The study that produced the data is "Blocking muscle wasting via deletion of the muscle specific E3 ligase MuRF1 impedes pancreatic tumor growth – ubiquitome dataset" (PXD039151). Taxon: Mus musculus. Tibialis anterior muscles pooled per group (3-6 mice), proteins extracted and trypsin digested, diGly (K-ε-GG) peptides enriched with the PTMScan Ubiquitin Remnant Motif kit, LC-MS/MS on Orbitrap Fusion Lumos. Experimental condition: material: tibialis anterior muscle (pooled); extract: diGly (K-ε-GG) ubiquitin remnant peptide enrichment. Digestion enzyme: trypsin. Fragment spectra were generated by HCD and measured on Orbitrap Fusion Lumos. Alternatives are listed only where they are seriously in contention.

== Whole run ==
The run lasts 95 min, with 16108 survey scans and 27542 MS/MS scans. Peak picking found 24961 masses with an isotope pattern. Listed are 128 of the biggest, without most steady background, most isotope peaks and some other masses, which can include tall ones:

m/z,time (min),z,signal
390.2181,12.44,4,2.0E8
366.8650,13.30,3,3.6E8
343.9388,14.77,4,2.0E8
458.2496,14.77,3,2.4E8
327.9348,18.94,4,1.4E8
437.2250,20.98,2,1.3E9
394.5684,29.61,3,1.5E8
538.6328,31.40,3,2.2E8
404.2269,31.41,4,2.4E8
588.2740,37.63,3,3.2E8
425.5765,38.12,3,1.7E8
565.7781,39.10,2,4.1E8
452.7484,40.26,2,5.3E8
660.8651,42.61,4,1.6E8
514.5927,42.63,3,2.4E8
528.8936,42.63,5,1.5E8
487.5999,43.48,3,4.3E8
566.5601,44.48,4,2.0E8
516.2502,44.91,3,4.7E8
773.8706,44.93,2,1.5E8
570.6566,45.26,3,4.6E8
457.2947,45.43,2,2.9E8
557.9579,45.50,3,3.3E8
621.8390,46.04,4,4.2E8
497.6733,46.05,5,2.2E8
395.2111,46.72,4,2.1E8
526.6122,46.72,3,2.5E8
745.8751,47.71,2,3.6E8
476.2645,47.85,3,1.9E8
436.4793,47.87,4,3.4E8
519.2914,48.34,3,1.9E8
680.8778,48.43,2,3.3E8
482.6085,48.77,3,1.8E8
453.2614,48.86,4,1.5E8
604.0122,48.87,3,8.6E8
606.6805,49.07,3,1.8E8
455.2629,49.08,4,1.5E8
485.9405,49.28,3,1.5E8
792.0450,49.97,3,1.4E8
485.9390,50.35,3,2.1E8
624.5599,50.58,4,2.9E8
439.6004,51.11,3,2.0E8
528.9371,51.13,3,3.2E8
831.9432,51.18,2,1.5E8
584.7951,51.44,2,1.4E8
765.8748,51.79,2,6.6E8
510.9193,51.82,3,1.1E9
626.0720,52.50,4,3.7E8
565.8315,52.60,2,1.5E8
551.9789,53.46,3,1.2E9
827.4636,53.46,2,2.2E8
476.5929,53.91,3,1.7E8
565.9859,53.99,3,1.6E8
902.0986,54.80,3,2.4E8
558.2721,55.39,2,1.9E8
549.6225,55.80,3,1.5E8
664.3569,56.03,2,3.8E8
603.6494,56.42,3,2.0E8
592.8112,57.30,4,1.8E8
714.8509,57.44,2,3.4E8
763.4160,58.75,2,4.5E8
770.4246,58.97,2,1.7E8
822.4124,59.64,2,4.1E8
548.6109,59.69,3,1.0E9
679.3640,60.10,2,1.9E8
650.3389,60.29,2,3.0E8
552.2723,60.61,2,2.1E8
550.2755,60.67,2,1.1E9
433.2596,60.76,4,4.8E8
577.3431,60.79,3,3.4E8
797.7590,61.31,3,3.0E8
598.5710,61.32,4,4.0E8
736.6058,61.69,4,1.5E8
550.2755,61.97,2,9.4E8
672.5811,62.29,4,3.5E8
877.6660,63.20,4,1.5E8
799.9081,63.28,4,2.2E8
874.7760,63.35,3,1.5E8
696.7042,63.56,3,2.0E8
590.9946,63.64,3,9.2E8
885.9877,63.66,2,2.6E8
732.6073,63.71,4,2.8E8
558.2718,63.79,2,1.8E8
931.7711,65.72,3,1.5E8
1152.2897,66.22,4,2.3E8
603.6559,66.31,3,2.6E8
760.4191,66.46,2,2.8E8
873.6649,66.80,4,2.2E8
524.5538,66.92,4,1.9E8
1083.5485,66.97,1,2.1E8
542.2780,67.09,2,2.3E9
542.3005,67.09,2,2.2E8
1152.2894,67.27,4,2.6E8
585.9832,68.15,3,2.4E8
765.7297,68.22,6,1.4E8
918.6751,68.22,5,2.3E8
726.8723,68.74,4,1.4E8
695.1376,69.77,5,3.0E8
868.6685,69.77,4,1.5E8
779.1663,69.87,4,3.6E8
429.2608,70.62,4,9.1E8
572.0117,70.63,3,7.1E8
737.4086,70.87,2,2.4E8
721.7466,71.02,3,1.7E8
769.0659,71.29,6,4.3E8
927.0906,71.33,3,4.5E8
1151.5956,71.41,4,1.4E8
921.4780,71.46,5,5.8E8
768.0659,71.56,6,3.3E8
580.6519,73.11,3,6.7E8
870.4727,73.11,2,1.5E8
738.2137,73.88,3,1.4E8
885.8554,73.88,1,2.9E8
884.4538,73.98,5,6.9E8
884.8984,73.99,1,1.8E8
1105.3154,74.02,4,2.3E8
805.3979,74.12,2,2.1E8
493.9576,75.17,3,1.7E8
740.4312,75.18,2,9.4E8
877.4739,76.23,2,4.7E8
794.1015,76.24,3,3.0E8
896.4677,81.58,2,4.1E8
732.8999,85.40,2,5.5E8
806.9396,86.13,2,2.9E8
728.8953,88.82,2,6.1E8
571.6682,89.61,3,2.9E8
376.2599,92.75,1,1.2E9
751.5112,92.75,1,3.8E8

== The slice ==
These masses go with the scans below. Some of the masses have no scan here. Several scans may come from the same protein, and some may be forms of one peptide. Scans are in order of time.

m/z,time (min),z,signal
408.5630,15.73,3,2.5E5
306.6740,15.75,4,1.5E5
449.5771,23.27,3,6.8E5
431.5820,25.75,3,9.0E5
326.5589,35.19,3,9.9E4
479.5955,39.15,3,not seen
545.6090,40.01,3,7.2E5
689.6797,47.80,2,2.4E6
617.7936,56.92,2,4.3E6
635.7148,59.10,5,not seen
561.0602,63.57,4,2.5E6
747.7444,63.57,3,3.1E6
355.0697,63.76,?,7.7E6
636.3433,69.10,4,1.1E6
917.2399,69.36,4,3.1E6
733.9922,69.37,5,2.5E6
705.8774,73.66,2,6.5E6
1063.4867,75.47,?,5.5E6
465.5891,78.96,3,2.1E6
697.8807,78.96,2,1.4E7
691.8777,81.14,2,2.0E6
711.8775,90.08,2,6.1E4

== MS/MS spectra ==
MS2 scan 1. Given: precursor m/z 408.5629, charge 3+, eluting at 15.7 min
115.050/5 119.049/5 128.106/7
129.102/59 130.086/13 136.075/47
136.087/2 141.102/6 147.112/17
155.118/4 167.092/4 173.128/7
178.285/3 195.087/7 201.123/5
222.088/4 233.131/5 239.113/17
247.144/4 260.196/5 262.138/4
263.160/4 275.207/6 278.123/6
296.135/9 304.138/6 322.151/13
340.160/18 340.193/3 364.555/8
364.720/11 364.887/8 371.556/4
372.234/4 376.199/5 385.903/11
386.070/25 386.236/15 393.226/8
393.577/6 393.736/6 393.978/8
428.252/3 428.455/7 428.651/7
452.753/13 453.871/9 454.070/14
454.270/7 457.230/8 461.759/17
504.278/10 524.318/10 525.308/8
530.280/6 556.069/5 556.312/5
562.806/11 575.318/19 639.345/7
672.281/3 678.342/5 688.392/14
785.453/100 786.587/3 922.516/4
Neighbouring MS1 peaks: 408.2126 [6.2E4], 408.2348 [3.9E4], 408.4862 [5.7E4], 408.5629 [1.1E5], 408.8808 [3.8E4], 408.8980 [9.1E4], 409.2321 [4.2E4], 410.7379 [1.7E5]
Likeliest peptide: VTTHPLAK[GG]DK 99%
From: Parkinson disease protein 7 homolog (Park7, Q99LX0)
Ions assigned:
m/z 147.112: y1
m/z 262.138: y2
m/z 504.278: y3
m/z 575.318: y4
m/z 688.392: y5
m/z 785.453: y6
m/z 393.226: y6^2
m/z 922.516: y7
m/z 461.759: y7^2
m/z 562.806: y9^2
m/z 201.123: b2
m/z 129.102: y1-H2O
m/z 130.086: y1-NH3
m/z 452.753: y7-H2O^2
m/z 530.280: b9-H2O^2
m/z 173.128: a2
m/z 322.151: int TTH-H2O
m/z 340.160: int TTH
m/z 524.318: int PLAK[GG]
m/z 639.345: int PLAK[GG]D

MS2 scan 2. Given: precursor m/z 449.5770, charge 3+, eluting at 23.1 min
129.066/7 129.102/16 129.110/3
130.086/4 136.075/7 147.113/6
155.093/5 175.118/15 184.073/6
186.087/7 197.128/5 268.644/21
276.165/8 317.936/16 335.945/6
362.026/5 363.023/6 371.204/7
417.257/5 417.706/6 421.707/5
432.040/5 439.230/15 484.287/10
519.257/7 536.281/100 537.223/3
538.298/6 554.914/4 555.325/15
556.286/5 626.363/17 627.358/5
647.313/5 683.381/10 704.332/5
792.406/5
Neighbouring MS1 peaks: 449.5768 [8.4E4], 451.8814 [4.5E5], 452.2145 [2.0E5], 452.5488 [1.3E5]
Likeliest peptide: K[GG]QLAAGQPYTR 99%
From: Cullin-associated NEDD8-dissociated protein 2 (Cand2, Q6ZQ73)
Ions assigned:
m/z 175.118: y1
m/z 276.165: y2
m/z 439.230: y3
m/z 536.281: y4
m/z 268.644: y4^2
m/z 792.406: y7
m/z 371.204: b2
m/z 484.287: b3
m/z 555.325: b4
m/z 626.363: b5
m/z 683.381: b6
m/z 519.257: y4-NH3
m/z 647.313: y5-NH3
m/z 704.332: y6-NH3
m/z 538.298: b4-NH3
m/z 129.066: int AG
m/z 186.087: int GQ
m/z 136.075: imm(Y)

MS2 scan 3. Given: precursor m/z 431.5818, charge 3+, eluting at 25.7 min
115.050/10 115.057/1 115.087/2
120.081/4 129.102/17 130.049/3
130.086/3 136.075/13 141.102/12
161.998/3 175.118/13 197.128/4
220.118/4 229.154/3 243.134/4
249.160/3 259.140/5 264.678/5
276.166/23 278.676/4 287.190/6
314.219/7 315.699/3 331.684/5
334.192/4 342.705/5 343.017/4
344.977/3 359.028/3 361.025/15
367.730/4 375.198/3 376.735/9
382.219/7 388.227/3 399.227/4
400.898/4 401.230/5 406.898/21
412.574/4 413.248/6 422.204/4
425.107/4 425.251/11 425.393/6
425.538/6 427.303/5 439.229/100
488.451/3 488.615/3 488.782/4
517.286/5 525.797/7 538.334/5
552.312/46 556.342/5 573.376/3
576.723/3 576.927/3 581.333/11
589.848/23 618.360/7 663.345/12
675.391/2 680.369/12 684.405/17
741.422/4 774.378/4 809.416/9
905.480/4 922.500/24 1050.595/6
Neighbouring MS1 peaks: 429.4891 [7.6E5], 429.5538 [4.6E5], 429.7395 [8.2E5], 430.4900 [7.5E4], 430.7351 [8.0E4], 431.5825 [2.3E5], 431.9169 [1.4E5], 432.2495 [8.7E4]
Likeliest peptide: K[GG]KLEQLYTR 60%; or KK[GG]LEQLYTR 40%
Too few site-determining ions to place the modification firmly.
From: DCN1-like protein 1 (Dcun1d1, Q9QZ73)
Ions assigned for the first candidate:
m/z 175.118: y1
m/z 276.166: y2
m/z 439.229: y3
m/z 220.118: y3^2
m/z 552.312: y4
m/z 680.369: y5
m/z 809.416: y6
m/z 922.500: y7
m/z 1050.595: y8
m/z 525.797: y8^2
m/z 741.422: b5
m/z 259.140: y2-NH3
m/z 422.204: y3-NH3
m/z 663.345: y5-NH3
m/z 331.684: y5-H2O^2
m/z 905.480: y7-NH3
m/z 517.286: y8-NH3^2
m/z 243.134: int LE
m/z 136.075: imm(Y)

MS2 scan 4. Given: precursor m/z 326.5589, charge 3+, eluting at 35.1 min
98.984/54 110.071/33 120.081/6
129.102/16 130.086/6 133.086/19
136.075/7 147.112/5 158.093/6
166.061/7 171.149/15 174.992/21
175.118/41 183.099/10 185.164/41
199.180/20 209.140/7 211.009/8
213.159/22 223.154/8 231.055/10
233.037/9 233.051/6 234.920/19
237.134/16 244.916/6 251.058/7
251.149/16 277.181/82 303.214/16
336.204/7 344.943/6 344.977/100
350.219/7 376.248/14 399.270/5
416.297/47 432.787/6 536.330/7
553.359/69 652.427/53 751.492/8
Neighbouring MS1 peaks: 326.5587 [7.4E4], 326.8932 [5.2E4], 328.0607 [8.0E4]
Likeliest peptide: ILVVHLKR 99%
From: Ubiquitin carboxyl-terminal hydrolase 4 (Usp4, P35123)
Ions assigned:
m/z 175.118: y1
m/z 303.214: y2
m/z 416.297: y3
m/z 553.359: y4
m/z 277.181: y4^2
m/z 652.427: y5
m/z 751.492: y6
m/z 376.248: y6^2
m/z 432.787: y7^2
m/z 158.093: y1-NH3
m/z 399.270: y3-NH3
m/z 536.330: y4-NH3
m/z 199.180: a2
m/z 185.164: int LV-CO
m/z 209.140: int VH-CO
m/z 213.159: int LV
m/z 223.154: int HL-CO
m/z 237.134: int VH
m/z 251.149: int HL
m/z 336.204: int VVH
m/z 350.219: int VHL
m/z 110.071: imm(H)

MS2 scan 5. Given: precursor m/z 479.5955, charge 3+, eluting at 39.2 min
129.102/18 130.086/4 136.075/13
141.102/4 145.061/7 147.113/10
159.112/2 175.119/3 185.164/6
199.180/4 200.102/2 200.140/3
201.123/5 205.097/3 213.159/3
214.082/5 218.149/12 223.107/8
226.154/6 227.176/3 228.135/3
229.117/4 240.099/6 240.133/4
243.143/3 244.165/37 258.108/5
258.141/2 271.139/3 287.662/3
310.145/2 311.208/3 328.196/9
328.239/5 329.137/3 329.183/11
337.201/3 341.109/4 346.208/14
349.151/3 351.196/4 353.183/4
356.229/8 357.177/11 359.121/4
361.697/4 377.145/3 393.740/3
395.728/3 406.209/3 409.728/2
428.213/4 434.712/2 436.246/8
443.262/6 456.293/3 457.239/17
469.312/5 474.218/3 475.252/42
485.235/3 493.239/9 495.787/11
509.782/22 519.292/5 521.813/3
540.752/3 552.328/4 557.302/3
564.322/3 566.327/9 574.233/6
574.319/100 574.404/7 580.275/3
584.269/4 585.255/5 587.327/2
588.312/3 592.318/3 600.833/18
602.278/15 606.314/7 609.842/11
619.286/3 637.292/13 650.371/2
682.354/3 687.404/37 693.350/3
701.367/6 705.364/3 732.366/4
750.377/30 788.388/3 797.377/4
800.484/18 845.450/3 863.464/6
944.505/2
Likeliest peptide: GSSYK[GG]LLVEQAK 99%
From: Dual E2 ubiquitin-conjugating enzyme/E3 ubiquitin-protein ligase BIRC6 (Birc6, O88738)
Ions assigned:
m/z 147.113: y1
m/z 218.149: y2
m/z 346.208: y3
m/z 475.252: y4
m/z 574.319: y5
m/z 287.662: y5^2
m/z 687.404: y6
m/z 800.484: y7
m/z 521.813: y8^2
m/z 145.061: b2
m/z 637.292: b5
m/z 750.377: b6
m/z 863.464: b7
m/z 129.102: y1-H2O
m/z 130.086: y1-NH3
m/z 200.140: y2-H2O
m/z 201.123: y2-NH3
m/z 328.196: y3-H2O
m/z 329.183: y3-NH3
m/z 457.239: y4-H2O
m/z 214.082: b3-H2O
m/z 377.145: b4-H2O
m/z 619.286: b5-H2O
m/z 310.145: b5-H2O^2
m/z 732.366: b6-H2O
m/z 845.450: b7-H2O
m/z 185.164: int LV-CO
m/z 199.180: int LL-CO
m/z 200.102: int QA
m/z 213.159: int LV
m/z 227.176: int LL
m/z 229.117: int VE
m/z 240.099: int EQ-H2O
m/z 258.108: int EQ
m/z 356.229: int K[GG]L
m/z 357.177: int VEQ
m/z 406.209: int YK[GG]
m/z 428.213: int VEQA
m/z 469.312: int K[GG]LL
m/z 493.239: int SYK[GG]
m/z 519.292: int YK[GG]L
m/z 580.275: int SSYK[GG]
m/z 136.075: imm(Y)

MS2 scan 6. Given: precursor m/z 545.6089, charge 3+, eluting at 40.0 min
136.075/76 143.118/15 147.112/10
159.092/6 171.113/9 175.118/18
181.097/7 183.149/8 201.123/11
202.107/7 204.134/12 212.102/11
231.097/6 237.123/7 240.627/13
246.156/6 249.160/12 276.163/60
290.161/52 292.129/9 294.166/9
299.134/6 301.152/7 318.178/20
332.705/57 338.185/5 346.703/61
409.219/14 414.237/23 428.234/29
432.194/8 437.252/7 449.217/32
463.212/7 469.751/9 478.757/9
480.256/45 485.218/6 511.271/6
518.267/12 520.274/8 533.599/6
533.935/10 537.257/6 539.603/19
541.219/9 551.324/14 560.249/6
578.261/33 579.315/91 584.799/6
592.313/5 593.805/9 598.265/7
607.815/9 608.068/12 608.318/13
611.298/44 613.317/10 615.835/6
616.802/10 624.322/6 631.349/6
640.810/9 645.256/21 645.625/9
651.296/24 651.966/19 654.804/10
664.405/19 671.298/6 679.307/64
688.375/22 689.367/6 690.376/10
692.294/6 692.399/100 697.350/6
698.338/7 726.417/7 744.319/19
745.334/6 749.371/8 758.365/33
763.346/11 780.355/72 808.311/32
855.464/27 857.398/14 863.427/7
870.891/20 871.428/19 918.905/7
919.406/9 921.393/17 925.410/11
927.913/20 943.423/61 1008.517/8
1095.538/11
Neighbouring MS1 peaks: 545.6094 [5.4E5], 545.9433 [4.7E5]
Likeliest peptide: HRWVIYTTEMNGK 99%
From: NADH dehydrogenase [ubiquinone] 1 alpha subcomplex subunit 12 (Ndufa12, Q7TMF3)
Ions assigned:
m/z 147.112: y1
m/z 204.134: y2
m/z 318.178: y3
m/z 449.217: y4
m/z 578.261: y5
m/z 679.307: y6
m/z 780.355: y7
m/z 943.423: y8
m/z 749.371: y12^2
m/z 294.166: b2
m/z 240.627: b3^2
m/z 579.315: b4
m/z 290.161: b4^2
m/z 692.399: b5
m/z 346.703: b5^2
m/z 855.464: b6
m/z 428.234: b6^2
m/z 478.757: b7^2
m/z 593.805: b9^2
m/z 301.152: y3-NH3
m/z 432.194: y4-NH3
m/z 560.249: y5-H2O
m/z 925.410: y8-H2O
m/z 469.751: b7-H2O^2
m/z 520.274: b8-H2O^2
m/z 584.799: b9-H2O^2
m/z 551.324: a4
m/z 664.405: a5
m/z 539.603: p-H2O^3
m/z 231.097: int TE
m/z 136.075: imm(Y)
m/z 159.092: imm(W)

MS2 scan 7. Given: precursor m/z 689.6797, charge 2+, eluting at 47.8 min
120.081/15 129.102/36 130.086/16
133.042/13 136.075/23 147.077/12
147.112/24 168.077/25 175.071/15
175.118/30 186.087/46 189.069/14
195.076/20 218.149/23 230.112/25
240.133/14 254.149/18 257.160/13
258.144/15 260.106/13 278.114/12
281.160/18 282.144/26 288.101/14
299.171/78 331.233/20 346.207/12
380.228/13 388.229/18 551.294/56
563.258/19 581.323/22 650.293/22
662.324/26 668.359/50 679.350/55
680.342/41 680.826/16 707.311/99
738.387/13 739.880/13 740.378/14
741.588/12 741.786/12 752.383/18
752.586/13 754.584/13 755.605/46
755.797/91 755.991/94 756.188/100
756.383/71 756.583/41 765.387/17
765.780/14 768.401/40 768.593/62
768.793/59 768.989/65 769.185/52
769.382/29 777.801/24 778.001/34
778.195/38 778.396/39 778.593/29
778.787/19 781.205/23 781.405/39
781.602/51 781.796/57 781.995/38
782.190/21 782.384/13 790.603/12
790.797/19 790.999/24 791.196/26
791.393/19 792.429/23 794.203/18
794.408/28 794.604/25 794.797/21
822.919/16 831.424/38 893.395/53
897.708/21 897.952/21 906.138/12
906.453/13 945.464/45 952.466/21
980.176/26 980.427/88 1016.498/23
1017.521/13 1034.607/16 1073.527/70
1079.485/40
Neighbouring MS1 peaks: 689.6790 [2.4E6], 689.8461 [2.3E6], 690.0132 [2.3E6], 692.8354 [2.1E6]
Likeliest peptide: not identified

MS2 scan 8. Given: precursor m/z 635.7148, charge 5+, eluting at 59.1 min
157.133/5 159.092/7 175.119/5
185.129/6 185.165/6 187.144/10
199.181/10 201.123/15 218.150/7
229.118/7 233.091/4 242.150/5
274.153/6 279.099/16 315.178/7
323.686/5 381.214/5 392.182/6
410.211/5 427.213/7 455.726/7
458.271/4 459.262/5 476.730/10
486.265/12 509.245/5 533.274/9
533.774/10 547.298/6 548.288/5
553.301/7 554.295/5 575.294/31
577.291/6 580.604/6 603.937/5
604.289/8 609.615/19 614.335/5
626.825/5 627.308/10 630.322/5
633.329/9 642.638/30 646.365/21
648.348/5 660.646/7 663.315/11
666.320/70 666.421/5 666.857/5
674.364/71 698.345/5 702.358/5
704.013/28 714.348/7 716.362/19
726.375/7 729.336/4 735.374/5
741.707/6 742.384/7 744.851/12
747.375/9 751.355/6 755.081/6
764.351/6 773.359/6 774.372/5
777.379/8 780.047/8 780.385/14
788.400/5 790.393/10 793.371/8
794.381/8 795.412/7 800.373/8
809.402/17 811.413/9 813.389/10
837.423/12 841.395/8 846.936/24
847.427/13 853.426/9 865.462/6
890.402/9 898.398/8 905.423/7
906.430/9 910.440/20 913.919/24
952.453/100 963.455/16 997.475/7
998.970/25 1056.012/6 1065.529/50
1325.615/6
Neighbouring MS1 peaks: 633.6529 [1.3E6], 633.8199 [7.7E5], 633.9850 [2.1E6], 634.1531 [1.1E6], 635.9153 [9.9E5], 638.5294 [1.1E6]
Likeliest peptide: SARPYVYDLIAVSNHYGAMGVGHYTAYAK 99%
From: Ubiquitin carboxyl-terminal hydrolase 4 (Usp4, P35123)
Ions assigned:
m/z 218.150: y2
m/z 381.214: y3
m/z 553.301: y5
m/z 716.362: y6
m/z 853.426: y7
m/z 427.213: y7^2
m/z 910.440: y8
m/z 455.726: y8^2
m/z 533.774: y10^2
m/z 663.315: y13^2
m/z 744.851: y14^2
m/z 813.389: y15^2
m/z 580.604: y16^3
m/z 913.919: y17^2
m/z 609.615: y17^3
m/z 963.455: y18^2
m/z 642.638: y18^3
m/z 998.970: y19^2
m/z 666.320: y19^3
m/z 704.013: y20^3
m/z 741.707: y21^3
m/z 780.047: y22^3
m/z 315.178: b3
m/z 575.294: b5
m/z 674.364: b6
m/z 837.423: b7
m/z 952.453: b8
m/z 476.730: b8^2
m/z 1065.529: b9
m/z 533.274: b9^2
m/z 201.123: y2-NH3
m/z 698.345: y6-H2O
m/z 410.211: b7-H2O^2
m/z 547.298: a5
m/z 646.365: a6
m/z 157.133: int IA-CO
m/z 185.129: int IA
m/z 229.118: int DL
m/z 279.099: int YD
m/z 392.182: int YDL
m/z 780.385: y22^3 isotope

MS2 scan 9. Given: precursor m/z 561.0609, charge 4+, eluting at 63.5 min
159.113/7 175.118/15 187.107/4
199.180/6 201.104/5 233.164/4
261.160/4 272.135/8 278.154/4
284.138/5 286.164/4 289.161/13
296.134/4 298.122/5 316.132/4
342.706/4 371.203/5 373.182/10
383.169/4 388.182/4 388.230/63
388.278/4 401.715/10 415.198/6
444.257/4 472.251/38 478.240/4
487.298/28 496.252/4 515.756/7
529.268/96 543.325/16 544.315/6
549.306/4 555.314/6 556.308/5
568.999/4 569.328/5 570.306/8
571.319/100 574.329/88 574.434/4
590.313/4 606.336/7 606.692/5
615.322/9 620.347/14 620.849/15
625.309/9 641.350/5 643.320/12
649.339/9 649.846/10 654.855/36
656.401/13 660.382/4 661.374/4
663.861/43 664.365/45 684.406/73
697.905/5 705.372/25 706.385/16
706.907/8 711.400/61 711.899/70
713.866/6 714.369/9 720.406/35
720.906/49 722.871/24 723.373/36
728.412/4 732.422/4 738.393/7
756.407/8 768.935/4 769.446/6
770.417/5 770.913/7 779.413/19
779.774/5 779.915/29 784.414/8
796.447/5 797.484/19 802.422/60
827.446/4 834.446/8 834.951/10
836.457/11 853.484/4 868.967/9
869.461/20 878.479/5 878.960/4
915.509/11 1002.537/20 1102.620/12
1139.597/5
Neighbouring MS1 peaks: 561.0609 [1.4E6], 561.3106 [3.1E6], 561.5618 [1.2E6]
Likeliest peptide: RSEVVILFSAHSLPMSVVNR 99%
From: Ferrochelatase, mitochondrial (Fech, P22315)
Ions assigned:
m/z 175.118: y1
m/z 289.161: y2
m/z 388.230: y3
m/z 487.298: y4
m/z 574.329: y5
m/z 705.372: y6
m/z 802.422: y7
m/z 401.715: y7^2
m/z 915.509: y8
m/z 1002.537: y9
m/z 1139.597: y10
m/z 570.306: y10^2
m/z 649.339: y12^2
m/z 722.871: y13^2
m/z 779.413: y14^2
m/z 373.182: b3
m/z 472.251: b4
m/z 571.319: b5
m/z 286.164: b5^2
m/z 684.406: b6
m/z 342.706: b6^2
m/z 797.484: b7
m/z 1102.620: b10
m/z 620.347: b11^2
m/z 663.861: b12^2
m/z 720.406: b13^2
m/z 768.935: b14^2
m/z 834.446: b15^2
m/z 272.135: y2-NH3
m/z 371.203: y3-NH3
m/z 784.414: y7-H2O
m/z 713.866: y13-H2O^2
m/z 770.417: y14-H2O^2
m/z 827.446: y15-NH3^2
m/z 654.855: b12-H2O^2
m/z 711.400: b13-H2O^2
m/z 868.967: b16-H2O^2
m/z 869.461: b16-NH3^2
m/z 444.257: a4
m/z 543.325: a5
m/z 159.113: int SV-CO
m/z 187.107: int SV
m/z 233.164: int LF-CO
m/z 261.160: int LF
m/z 296.134: int SAH
m/z 298.122: int PMS-H2O
m/z 316.132: int PMS
m/z 383.169: int SAHS
m/z 415.198: int PMSV
m/z 620.849: b11^2 isotope
m/z 649.846: y12^2 isotope
m/z 664.365: b12^2 isotope
m/z 711.899: b13-H2O^2 isotope
m/z 714.369: y13-H2O^2 isotope
m/z 720.906: b13^2 isotope
m/z 723.373: y13^2 isotope
m/z 770.913: y14-H2O^2 isotope
m/z 779.915: y14^2 isotope
m/z 834.951: b15^2 isotope

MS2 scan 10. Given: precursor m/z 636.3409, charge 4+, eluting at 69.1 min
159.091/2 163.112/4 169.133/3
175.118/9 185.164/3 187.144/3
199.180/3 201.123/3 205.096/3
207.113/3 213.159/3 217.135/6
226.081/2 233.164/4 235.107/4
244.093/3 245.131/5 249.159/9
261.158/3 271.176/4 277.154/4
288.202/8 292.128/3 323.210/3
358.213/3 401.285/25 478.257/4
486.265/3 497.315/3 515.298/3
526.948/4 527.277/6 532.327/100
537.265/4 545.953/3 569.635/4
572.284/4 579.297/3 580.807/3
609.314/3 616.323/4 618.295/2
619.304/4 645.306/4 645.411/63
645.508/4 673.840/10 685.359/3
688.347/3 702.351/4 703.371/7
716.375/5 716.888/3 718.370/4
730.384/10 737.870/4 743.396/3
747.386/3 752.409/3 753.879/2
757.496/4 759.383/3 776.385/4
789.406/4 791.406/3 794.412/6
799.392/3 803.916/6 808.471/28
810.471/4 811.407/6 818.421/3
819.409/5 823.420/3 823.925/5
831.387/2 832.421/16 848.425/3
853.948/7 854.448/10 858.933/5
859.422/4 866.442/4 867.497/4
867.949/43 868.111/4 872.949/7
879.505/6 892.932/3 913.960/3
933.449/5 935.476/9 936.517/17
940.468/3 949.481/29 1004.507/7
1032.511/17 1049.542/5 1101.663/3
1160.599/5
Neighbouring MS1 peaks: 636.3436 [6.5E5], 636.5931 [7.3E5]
Likeliest peptide: FKEREENVKADIFGAYIMLLR 99%
From: Cullin-associated NEDD8-dissociated protein 2 (Cand2, Q6ZQ73)
Ions assigned:
m/z 175.118: y1
m/z 288.202: y2
m/z 401.285: y3
m/z 532.327: y4
m/z 645.411: y5
m/z 323.210: y5^2
m/z 808.471: y6
m/z 879.505: y7
m/z 936.517: y8
m/z 819.409: b6
m/z 933.449: b7
m/z 1032.511: b8
m/z 1160.599: b9
m/z 580.807: b9^2
m/z 616.323: b10^2
m/z 673.840: b11^2
m/z 730.384: b12^2
m/z 803.916: b13^2
m/z 832.421: b14^2
m/z 867.949: b15^2
m/z 949.481: b16^2
m/z 271.176: y2-NH3
m/z 515.298: y4-NH3
m/z 572.284: b9-NH3^2
m/z 823.420: b14-H2O^2
m/z 823.925: b14-NH3^2
m/z 858.933: b15-H2O^2
m/z 859.422: b15-NH3^2
m/z 940.468: b16-H2O^2
m/z 791.406: a6
m/z 205.096: int FG
m/z 207.113: int AY-CO
m/z 217.135: int IM-CO
m/z 226.081: int EN-H2O
m/z 233.164: int IF-CO
m/z 235.107: int AY
m/z 244.093: int EN
m/z 245.131: int IM
m/z 249.159: int YI-CO
m/z 261.158: int IF
m/z 277.154: int YI
m/z 292.128: int GAY
m/z 358.213: int IML

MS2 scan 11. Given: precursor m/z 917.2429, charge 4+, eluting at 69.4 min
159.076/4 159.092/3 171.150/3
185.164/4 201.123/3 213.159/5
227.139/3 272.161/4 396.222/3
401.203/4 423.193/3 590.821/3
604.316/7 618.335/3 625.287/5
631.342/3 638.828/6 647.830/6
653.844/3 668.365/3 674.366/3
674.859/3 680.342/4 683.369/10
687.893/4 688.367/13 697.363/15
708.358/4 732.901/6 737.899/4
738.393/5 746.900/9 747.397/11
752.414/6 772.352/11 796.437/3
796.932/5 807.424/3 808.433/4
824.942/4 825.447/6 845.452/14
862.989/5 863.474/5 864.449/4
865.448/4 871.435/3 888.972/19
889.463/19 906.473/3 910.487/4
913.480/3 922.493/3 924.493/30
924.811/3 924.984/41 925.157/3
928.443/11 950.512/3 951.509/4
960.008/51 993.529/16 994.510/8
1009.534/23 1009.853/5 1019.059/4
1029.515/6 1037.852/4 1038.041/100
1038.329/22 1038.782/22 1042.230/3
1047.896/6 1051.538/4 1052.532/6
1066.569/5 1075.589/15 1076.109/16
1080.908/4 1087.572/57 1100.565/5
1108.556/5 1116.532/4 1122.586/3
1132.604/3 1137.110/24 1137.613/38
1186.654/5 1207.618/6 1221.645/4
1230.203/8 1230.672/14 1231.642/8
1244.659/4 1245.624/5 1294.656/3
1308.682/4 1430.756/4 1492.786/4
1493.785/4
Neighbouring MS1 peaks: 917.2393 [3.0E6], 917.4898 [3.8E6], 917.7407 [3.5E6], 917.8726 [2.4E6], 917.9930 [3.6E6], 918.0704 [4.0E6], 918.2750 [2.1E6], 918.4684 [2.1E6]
Likeliest peptide: SALEAAHKGWGVSVVVGVAASGEEISTRPFQLVTGR 99%
From: Alcohol dehydrogenase class-3 (Adh5, P28474)
Ions assigned:
m/z 631.342: y11^2
m/z 687.893: y12^2
m/z 752.414: y13^2
m/z 845.452: y15^2
m/z 888.972: y16^2
m/z 924.493: y17^2
m/z 960.008: y18^2
m/z 1009.534: y19^2
m/z 1038.041: y20^2
m/z 1087.572: y21^2
m/z 1137.110: y22^2
m/z 1186.654: y23^2
m/z 1493.785: y29^2
m/z 159.076: b2
m/z 272.161: b3
m/z 401.203: b4
m/z 680.342: b7
m/z 808.433: b8
m/z 865.448: b9
m/z 1051.538: b10
m/z 1108.556: b11
m/z 1207.618: b12
m/z 604.316: b12^2
m/z 1294.656: b13
m/z 647.830: b13^2
m/z 697.363: b14^2
m/z 1492.786: b15
m/z 746.900: b15^2
m/z 796.437: b16^2
m/z 824.942: b17^2
m/z 1244.659: y11-NH3
m/z 1029.515: y20-NH3^2
m/z 1221.645: y24-NH3^2
m/z 638.828: b13-H2O^2
m/z 688.367: b14-H2O^2
m/z 737.899: b15-H2O^2
m/z 738.393: b15-NH3^2
m/z 185.164: int LV-CO
m/z 201.123: int IS
m/z 213.159: int LV
m/z 159.092: imm(W)
m/z 747.397: b15^2 isotope
m/z 796.932: b16^2 isotope
m/z 825.447: b17^2 isotope
m/z 1137.613: y22^2 isotope

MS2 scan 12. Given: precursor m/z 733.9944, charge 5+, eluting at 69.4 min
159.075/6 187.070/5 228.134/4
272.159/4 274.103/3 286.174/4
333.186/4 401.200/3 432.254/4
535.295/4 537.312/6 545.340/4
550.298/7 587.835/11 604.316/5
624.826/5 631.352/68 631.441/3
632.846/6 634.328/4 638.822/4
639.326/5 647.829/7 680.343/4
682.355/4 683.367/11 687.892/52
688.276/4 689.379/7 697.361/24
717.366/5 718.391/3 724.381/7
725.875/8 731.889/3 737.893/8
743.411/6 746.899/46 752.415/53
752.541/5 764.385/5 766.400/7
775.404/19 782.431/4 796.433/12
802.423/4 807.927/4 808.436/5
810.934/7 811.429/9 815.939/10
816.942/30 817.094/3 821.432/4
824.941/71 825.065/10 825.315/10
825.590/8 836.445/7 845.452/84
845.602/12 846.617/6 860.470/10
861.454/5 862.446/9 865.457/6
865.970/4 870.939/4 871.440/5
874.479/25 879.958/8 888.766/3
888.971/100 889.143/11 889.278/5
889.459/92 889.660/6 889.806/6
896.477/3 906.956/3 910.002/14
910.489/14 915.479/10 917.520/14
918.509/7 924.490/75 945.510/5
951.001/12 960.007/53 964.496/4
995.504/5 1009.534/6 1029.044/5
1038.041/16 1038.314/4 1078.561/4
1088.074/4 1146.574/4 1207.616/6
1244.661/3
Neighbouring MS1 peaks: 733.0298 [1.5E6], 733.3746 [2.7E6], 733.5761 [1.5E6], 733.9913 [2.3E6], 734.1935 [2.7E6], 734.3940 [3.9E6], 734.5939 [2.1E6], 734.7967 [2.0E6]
The same neutral mass as scan 11, in a different charge state and at about the same time. The peaks in common include that scan's y12^2, y13^2, y15^2, y16^2, y17^2, y18^2, y19^2 and y20^2.
Likeliest peptide: SALEAAHKGWGVSVVVGVAASGEEISTRPFQLVTGR 99%
From: Alcohol dehydrogenase class-3 (Adh5, P28474)
Ions assigned:
m/z 333.186: y3
m/z 432.254: y4
m/z 545.340: y5
m/z 917.520: y8
m/z 537.312: y9^2
m/z 587.835: y10^2
m/z 631.352: y11^2
m/z 687.892: y12^2
m/z 752.415: y13^2
m/z 816.942: y14^2
m/z 845.452: y15^2
m/z 888.971: y16^2
m/z 924.490: y17^2
m/z 960.007: y18^2
m/z 1009.534: y19^2
m/z 1038.041: y20^2
m/z 159.075: b2
m/z 272.159: b3
m/z 401.200: b4
m/z 680.343: b7
m/z 808.436: b8
m/z 865.457: b9
m/z 1207.616: b12
m/z 604.316: b12^2
m/z 647.829: b13^2
m/z 697.361: b14^2
m/z 746.899: b15^2
m/z 796.433: b16^2
m/z 824.941: b17^2
m/z 550.298: b17^3
m/z 874.479: b18^2
m/z 910.002: b19^2
m/z 945.510: b20^2
m/z 1146.574: b24^2
m/z 802.423: b25^3
m/z 1244.661: y11-NH3
m/z 743.411: y13-H2O^2
m/z 807.927: y14-H2O^2
m/z 836.445: y15-H2O^2
m/z 879.958: y16-H2O^2
m/z 915.479: y17-H2O^2
m/z 951.001: y18-H2O^2
m/z 1029.044: y20-H2O^2
m/z 1078.561: y21-H2O^2
m/z 638.822: b13-H2O^2
m/z 639.326: b13-NH3^2
m/z 737.893: b15-H2O^2
m/z 815.939: b17-H2O^2
m/z 865.970: b18-NH3^2
m/z 187.070: int GE
m/z 228.134: int GVA
m/z 274.103: int SGE
m/z 286.174: int VSV

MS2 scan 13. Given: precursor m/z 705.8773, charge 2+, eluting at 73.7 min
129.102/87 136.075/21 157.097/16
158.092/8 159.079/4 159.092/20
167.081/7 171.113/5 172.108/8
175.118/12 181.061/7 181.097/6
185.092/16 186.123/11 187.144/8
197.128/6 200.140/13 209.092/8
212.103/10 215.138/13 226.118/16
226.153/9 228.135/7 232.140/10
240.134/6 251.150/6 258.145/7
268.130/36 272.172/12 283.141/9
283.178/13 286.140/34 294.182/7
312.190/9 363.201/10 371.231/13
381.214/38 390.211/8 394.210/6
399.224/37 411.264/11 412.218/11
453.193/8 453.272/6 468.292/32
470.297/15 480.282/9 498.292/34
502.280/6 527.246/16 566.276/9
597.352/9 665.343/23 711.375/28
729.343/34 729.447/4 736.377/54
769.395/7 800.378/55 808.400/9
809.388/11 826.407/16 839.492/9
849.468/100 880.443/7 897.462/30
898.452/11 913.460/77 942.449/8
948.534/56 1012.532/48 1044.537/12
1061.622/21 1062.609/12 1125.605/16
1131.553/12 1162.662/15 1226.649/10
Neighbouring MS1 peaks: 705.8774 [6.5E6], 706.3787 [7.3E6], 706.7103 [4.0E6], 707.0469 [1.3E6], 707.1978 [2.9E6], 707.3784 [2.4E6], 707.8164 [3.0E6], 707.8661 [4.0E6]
Likeliest peptide: SPTLVIAYLMM[Oxidation]R 50%; or SPTLVIAYLM[Oxidation]MR 50%
Too few site-determining ions to place the modification firmly.
From: Dual specificity protein phosphatase 3 (Dusp3, Q9D7X3)
Ions assigned for the first candidate:
m/z 175.118: y1
m/z 453.193: y3
m/z 566.276: y4
m/z 729.343: y5
m/z 800.378: y6
m/z 913.460: y7
m/z 1012.532: y8
m/z 1125.605: y9
m/z 1226.649: y10
m/z 185.092: b2
m/z 286.140: b3
m/z 399.224: b4
m/z 498.292: b5
m/z 158.092: y1-NH3
m/z 502.280: y4-CH4SO
m/z 665.343: y5-CH4SO
m/z 736.377: y6-CH4SO
m/z 849.468: y7-CH4SO
m/z 948.534: y8-CH4SO
m/z 1061.622: y9-CH4SO
m/z 1162.662: y10-CH4SO
m/z 167.081: b2-H2O
m/z 268.130: b3-H2O
m/z 381.214: b4-H2O
m/z 480.282: b5-H2O
m/z 157.097: a2
m/z 258.145: a3
m/z 371.231: a4
m/z 470.297: a5
m/z 294.182: int PTL-H2O
m/z 312.190: int PTL
m/z 136.075: imm(Y)

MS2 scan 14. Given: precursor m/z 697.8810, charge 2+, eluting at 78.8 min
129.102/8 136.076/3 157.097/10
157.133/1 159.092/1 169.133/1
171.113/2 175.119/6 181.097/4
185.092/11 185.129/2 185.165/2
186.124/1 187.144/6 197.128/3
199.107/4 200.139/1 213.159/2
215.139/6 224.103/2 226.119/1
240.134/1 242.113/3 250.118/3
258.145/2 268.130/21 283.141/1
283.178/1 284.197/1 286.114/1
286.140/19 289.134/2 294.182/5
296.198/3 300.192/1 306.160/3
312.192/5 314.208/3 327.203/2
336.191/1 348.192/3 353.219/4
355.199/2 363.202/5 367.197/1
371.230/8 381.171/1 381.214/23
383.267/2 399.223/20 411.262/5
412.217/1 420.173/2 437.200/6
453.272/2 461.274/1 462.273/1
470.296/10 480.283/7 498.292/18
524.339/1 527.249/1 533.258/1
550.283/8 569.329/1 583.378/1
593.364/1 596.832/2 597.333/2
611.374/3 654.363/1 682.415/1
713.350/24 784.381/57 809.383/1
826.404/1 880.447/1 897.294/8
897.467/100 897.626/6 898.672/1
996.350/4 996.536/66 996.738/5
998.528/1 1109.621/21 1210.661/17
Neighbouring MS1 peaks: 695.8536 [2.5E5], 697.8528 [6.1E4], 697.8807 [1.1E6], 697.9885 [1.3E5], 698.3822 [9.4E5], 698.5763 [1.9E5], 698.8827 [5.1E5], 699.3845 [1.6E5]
Likeliest peptide: SPTLVIAYLMMR 99%
From: Dual specificity protein phosphatase 3 (Dusp3, Q9D7X3)
Ions assigned:
m/z 175.119: y1
m/z 306.160: y2
m/z 437.200: y3
m/z 550.283: y4
m/z 713.350: y5
m/z 784.381: y6
m/z 897.467: y7
m/z 996.536: y8
m/z 1109.621: y9
m/z 1210.661: y10
m/z 654.363: y11^2
m/z 185.092: b2
m/z 286.140: b3
m/z 399.223: b4
m/z 498.292: b5
m/z 611.374: b6
m/z 682.415: b7
m/z 289.134: y2-NH3
m/z 420.173: y3-NH3
m/z 533.258: y4-NH3
m/z 880.447: y7-NH3
m/z 596.832: y10-H2O^2
m/z 268.130: b3-H2O
m/z 381.214: b4-H2O
m/z 480.283: b5-H2O
m/z 593.364: b6-H2O
m/z 157.097: a2
m/z 258.145: a3
m/z 371.230: a4
m/z 470.296: a5
m/z 583.378: a6
m/z 157.133: int IA-CO
m/z 171.113: int PT-CO
m/z 181.097: int PT-H2O
m/z 185.129: int IA
m/z 185.165: int LV-CO
m/z 187.144: int TL-CO
m/z 197.128: int TL-H2O
m/z 199.107: int PT
m/z 213.159: int LV
m/z 215.139: int TL
m/z 284.197: int VIA
m/z 294.182: int PTL-H2O
m/z 296.198: int TLV-H2O
m/z 312.192: int PTL
m/z 314.208: int TLV
m/z 348.192: int IAY
m/z 411.262: int PTLV
m/z 461.274: int IAYL
m/z 136.076: imm(Y)
m/z 597.333: y10-H2O^2 isotope

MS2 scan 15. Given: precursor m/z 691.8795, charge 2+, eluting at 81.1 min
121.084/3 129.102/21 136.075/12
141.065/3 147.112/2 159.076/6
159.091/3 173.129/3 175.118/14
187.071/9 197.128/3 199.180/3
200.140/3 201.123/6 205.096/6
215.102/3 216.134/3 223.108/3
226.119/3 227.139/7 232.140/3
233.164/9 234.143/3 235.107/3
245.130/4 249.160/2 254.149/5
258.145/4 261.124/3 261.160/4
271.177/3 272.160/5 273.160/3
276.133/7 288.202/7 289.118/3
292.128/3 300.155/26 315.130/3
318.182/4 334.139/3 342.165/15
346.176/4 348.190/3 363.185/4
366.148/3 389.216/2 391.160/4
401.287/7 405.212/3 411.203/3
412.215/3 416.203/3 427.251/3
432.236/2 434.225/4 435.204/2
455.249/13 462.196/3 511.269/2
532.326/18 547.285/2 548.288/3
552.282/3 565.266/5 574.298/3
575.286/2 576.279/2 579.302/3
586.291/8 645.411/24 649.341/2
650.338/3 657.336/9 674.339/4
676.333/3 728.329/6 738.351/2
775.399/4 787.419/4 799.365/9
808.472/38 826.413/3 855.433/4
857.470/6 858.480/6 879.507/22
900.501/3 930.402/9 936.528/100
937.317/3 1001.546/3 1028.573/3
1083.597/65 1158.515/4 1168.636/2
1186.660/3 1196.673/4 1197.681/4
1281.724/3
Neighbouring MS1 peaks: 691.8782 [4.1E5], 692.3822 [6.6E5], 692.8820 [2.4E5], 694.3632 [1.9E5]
Against scan 10, the neutral mass is about 1159.59 Da lighter. The peaks in common include scan 10's y1, y2, y3, y4, y5, y6, y7 and y8.
Likeliest peptide: ADIFGAYIMLLR 99%
From: Cullin-associated NEDD8-dissociated protein 2 (Cand2, Q6ZQ73)
Ions assigned:
m/z 175.118: y1
m/z 288.202: y2
m/z 401.287: y3
m/z 532.326: y4
m/z 645.411: y5
m/z 808.472: y6
m/z 879.507: y7
m/z 936.528: y8
m/z 1083.597: y9
m/z 1196.673: y10
m/z 187.071: b2
m/z 300.155: b3
m/z 575.286: b6
m/z 738.351: b7
m/z 271.177: y2-NH3
m/z 159.076: a2
m/z 272.160: a3
m/z 547.285: a6
m/z 205.096: int FG
m/z 233.164: int IF-CO
m/z 235.107: int AY
m/z 245.130: int IM
m/z 261.160: int IF
m/z 276.133: int FGA
m/z 292.128: int GAY
m/z 318.182: int IFG
m/z 348.190: int AYI
m/z 389.216: int IFGA
m/z 405.212: int GAYI
m/z 136.075: imm(Y)
m/z 1197.681: y10 isotope

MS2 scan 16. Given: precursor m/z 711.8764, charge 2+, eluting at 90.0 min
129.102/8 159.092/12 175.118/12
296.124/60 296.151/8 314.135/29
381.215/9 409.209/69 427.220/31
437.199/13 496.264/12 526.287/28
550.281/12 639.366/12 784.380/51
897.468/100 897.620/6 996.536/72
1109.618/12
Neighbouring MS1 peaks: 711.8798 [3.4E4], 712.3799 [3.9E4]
Compared with scan 14, this peptide measures about 27.99 Da heavier. The peaks in common include that scan's y1, y3, y4, y6, y7, y8 and y9. Moved by the same mass: that scan's b3 to 314.135, b4 to 427.220, b5 to 526.287, b6 to 639.366.
Likeliest peptide: [Formyl]-SPTLVIAYLMMR 90%
From: Dual specificity protein phosphatase 3 (Dusp3, Q9D7X3)
Ions assigned:
m/z 175.118: y1
m/z 437.199: y3
m/z 550.281: y4
m/z 784.380: y6
m/z 897.468: y7
m/z 996.536: y8
m/z 1109.618: y9
m/z 314.135: b3
m/z 427.220: b4
m/z 526.287: b5
m/z 639.366: b6
m/z 296.124: b3-H2O
m/z 409.209: b4-H2O

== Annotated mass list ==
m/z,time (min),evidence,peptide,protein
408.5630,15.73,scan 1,VTTHPLAK[GG]DK,Park7
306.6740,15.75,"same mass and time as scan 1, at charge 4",VTTHPLAK[GG]DK,Park7
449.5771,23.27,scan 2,K[GG]QLAAGQPYTR,Cand2
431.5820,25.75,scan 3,K[GG]KLEQLYTR (site uncertain),Dcun1d1
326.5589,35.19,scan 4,ILVVHLKR,Usp4
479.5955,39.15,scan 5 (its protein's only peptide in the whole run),GSSYK[GG]LLVEQAK,Birc6 (rests on one peptide)
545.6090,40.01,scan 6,HRWVIYTTEMNGK,Ndufa12
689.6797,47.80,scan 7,unknown,-
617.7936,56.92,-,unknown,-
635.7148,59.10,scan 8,SARPYVYDLIAVSNHYGAMGVGHYTAYAK,Usp4
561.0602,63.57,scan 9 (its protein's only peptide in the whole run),RSEVVILFSAHSLPMSVVNR,Fech (rests on one peptide)
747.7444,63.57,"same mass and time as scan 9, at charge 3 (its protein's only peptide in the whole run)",RSEVVILFSAHSLPMSVVNR,Fech (rests on one peptide)
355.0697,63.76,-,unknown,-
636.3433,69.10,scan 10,FKEREENVKADIFGAYIMLLR,Cand2
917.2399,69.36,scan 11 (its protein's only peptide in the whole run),SALEAAHKGWGVSVVVGVAASGEEISTRPFQLVTGR,Adh5 (rests on one peptide)
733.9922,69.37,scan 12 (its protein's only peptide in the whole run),SALEAAHKGWGVSVVVGVAASGEEISTRPFQLVTGR,Adh5 (rests on one peptide)
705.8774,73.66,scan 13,SPTLVIAYLMM[Oxidation]R (site uncertain),Dusp3
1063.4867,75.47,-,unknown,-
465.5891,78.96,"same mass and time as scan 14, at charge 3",SPTLVIAYLMMR,Dusp3
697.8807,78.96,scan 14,SPTLVIAYLMMR,Dusp3
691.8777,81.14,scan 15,ADIFGAYIMLLR,Cand2
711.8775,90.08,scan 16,[Formyl]-SPTLVIAYLMMR,Dusp3

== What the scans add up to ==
- Scans 2, 10 and 15: 3 peptides of Cullin-associated NEDD8-dissociated protein 2 (Cand2, Q6ZQ73). These scans cover residues 384-404 and 976-986 of its 1235 residues.
- Scans 4 and 8: 2 peptides of Ubiquitin carboxyl-terminal hydrolase 4 (Usp4, P35123). These scans cover residues 819-826 and 858-886 of its 962 residues.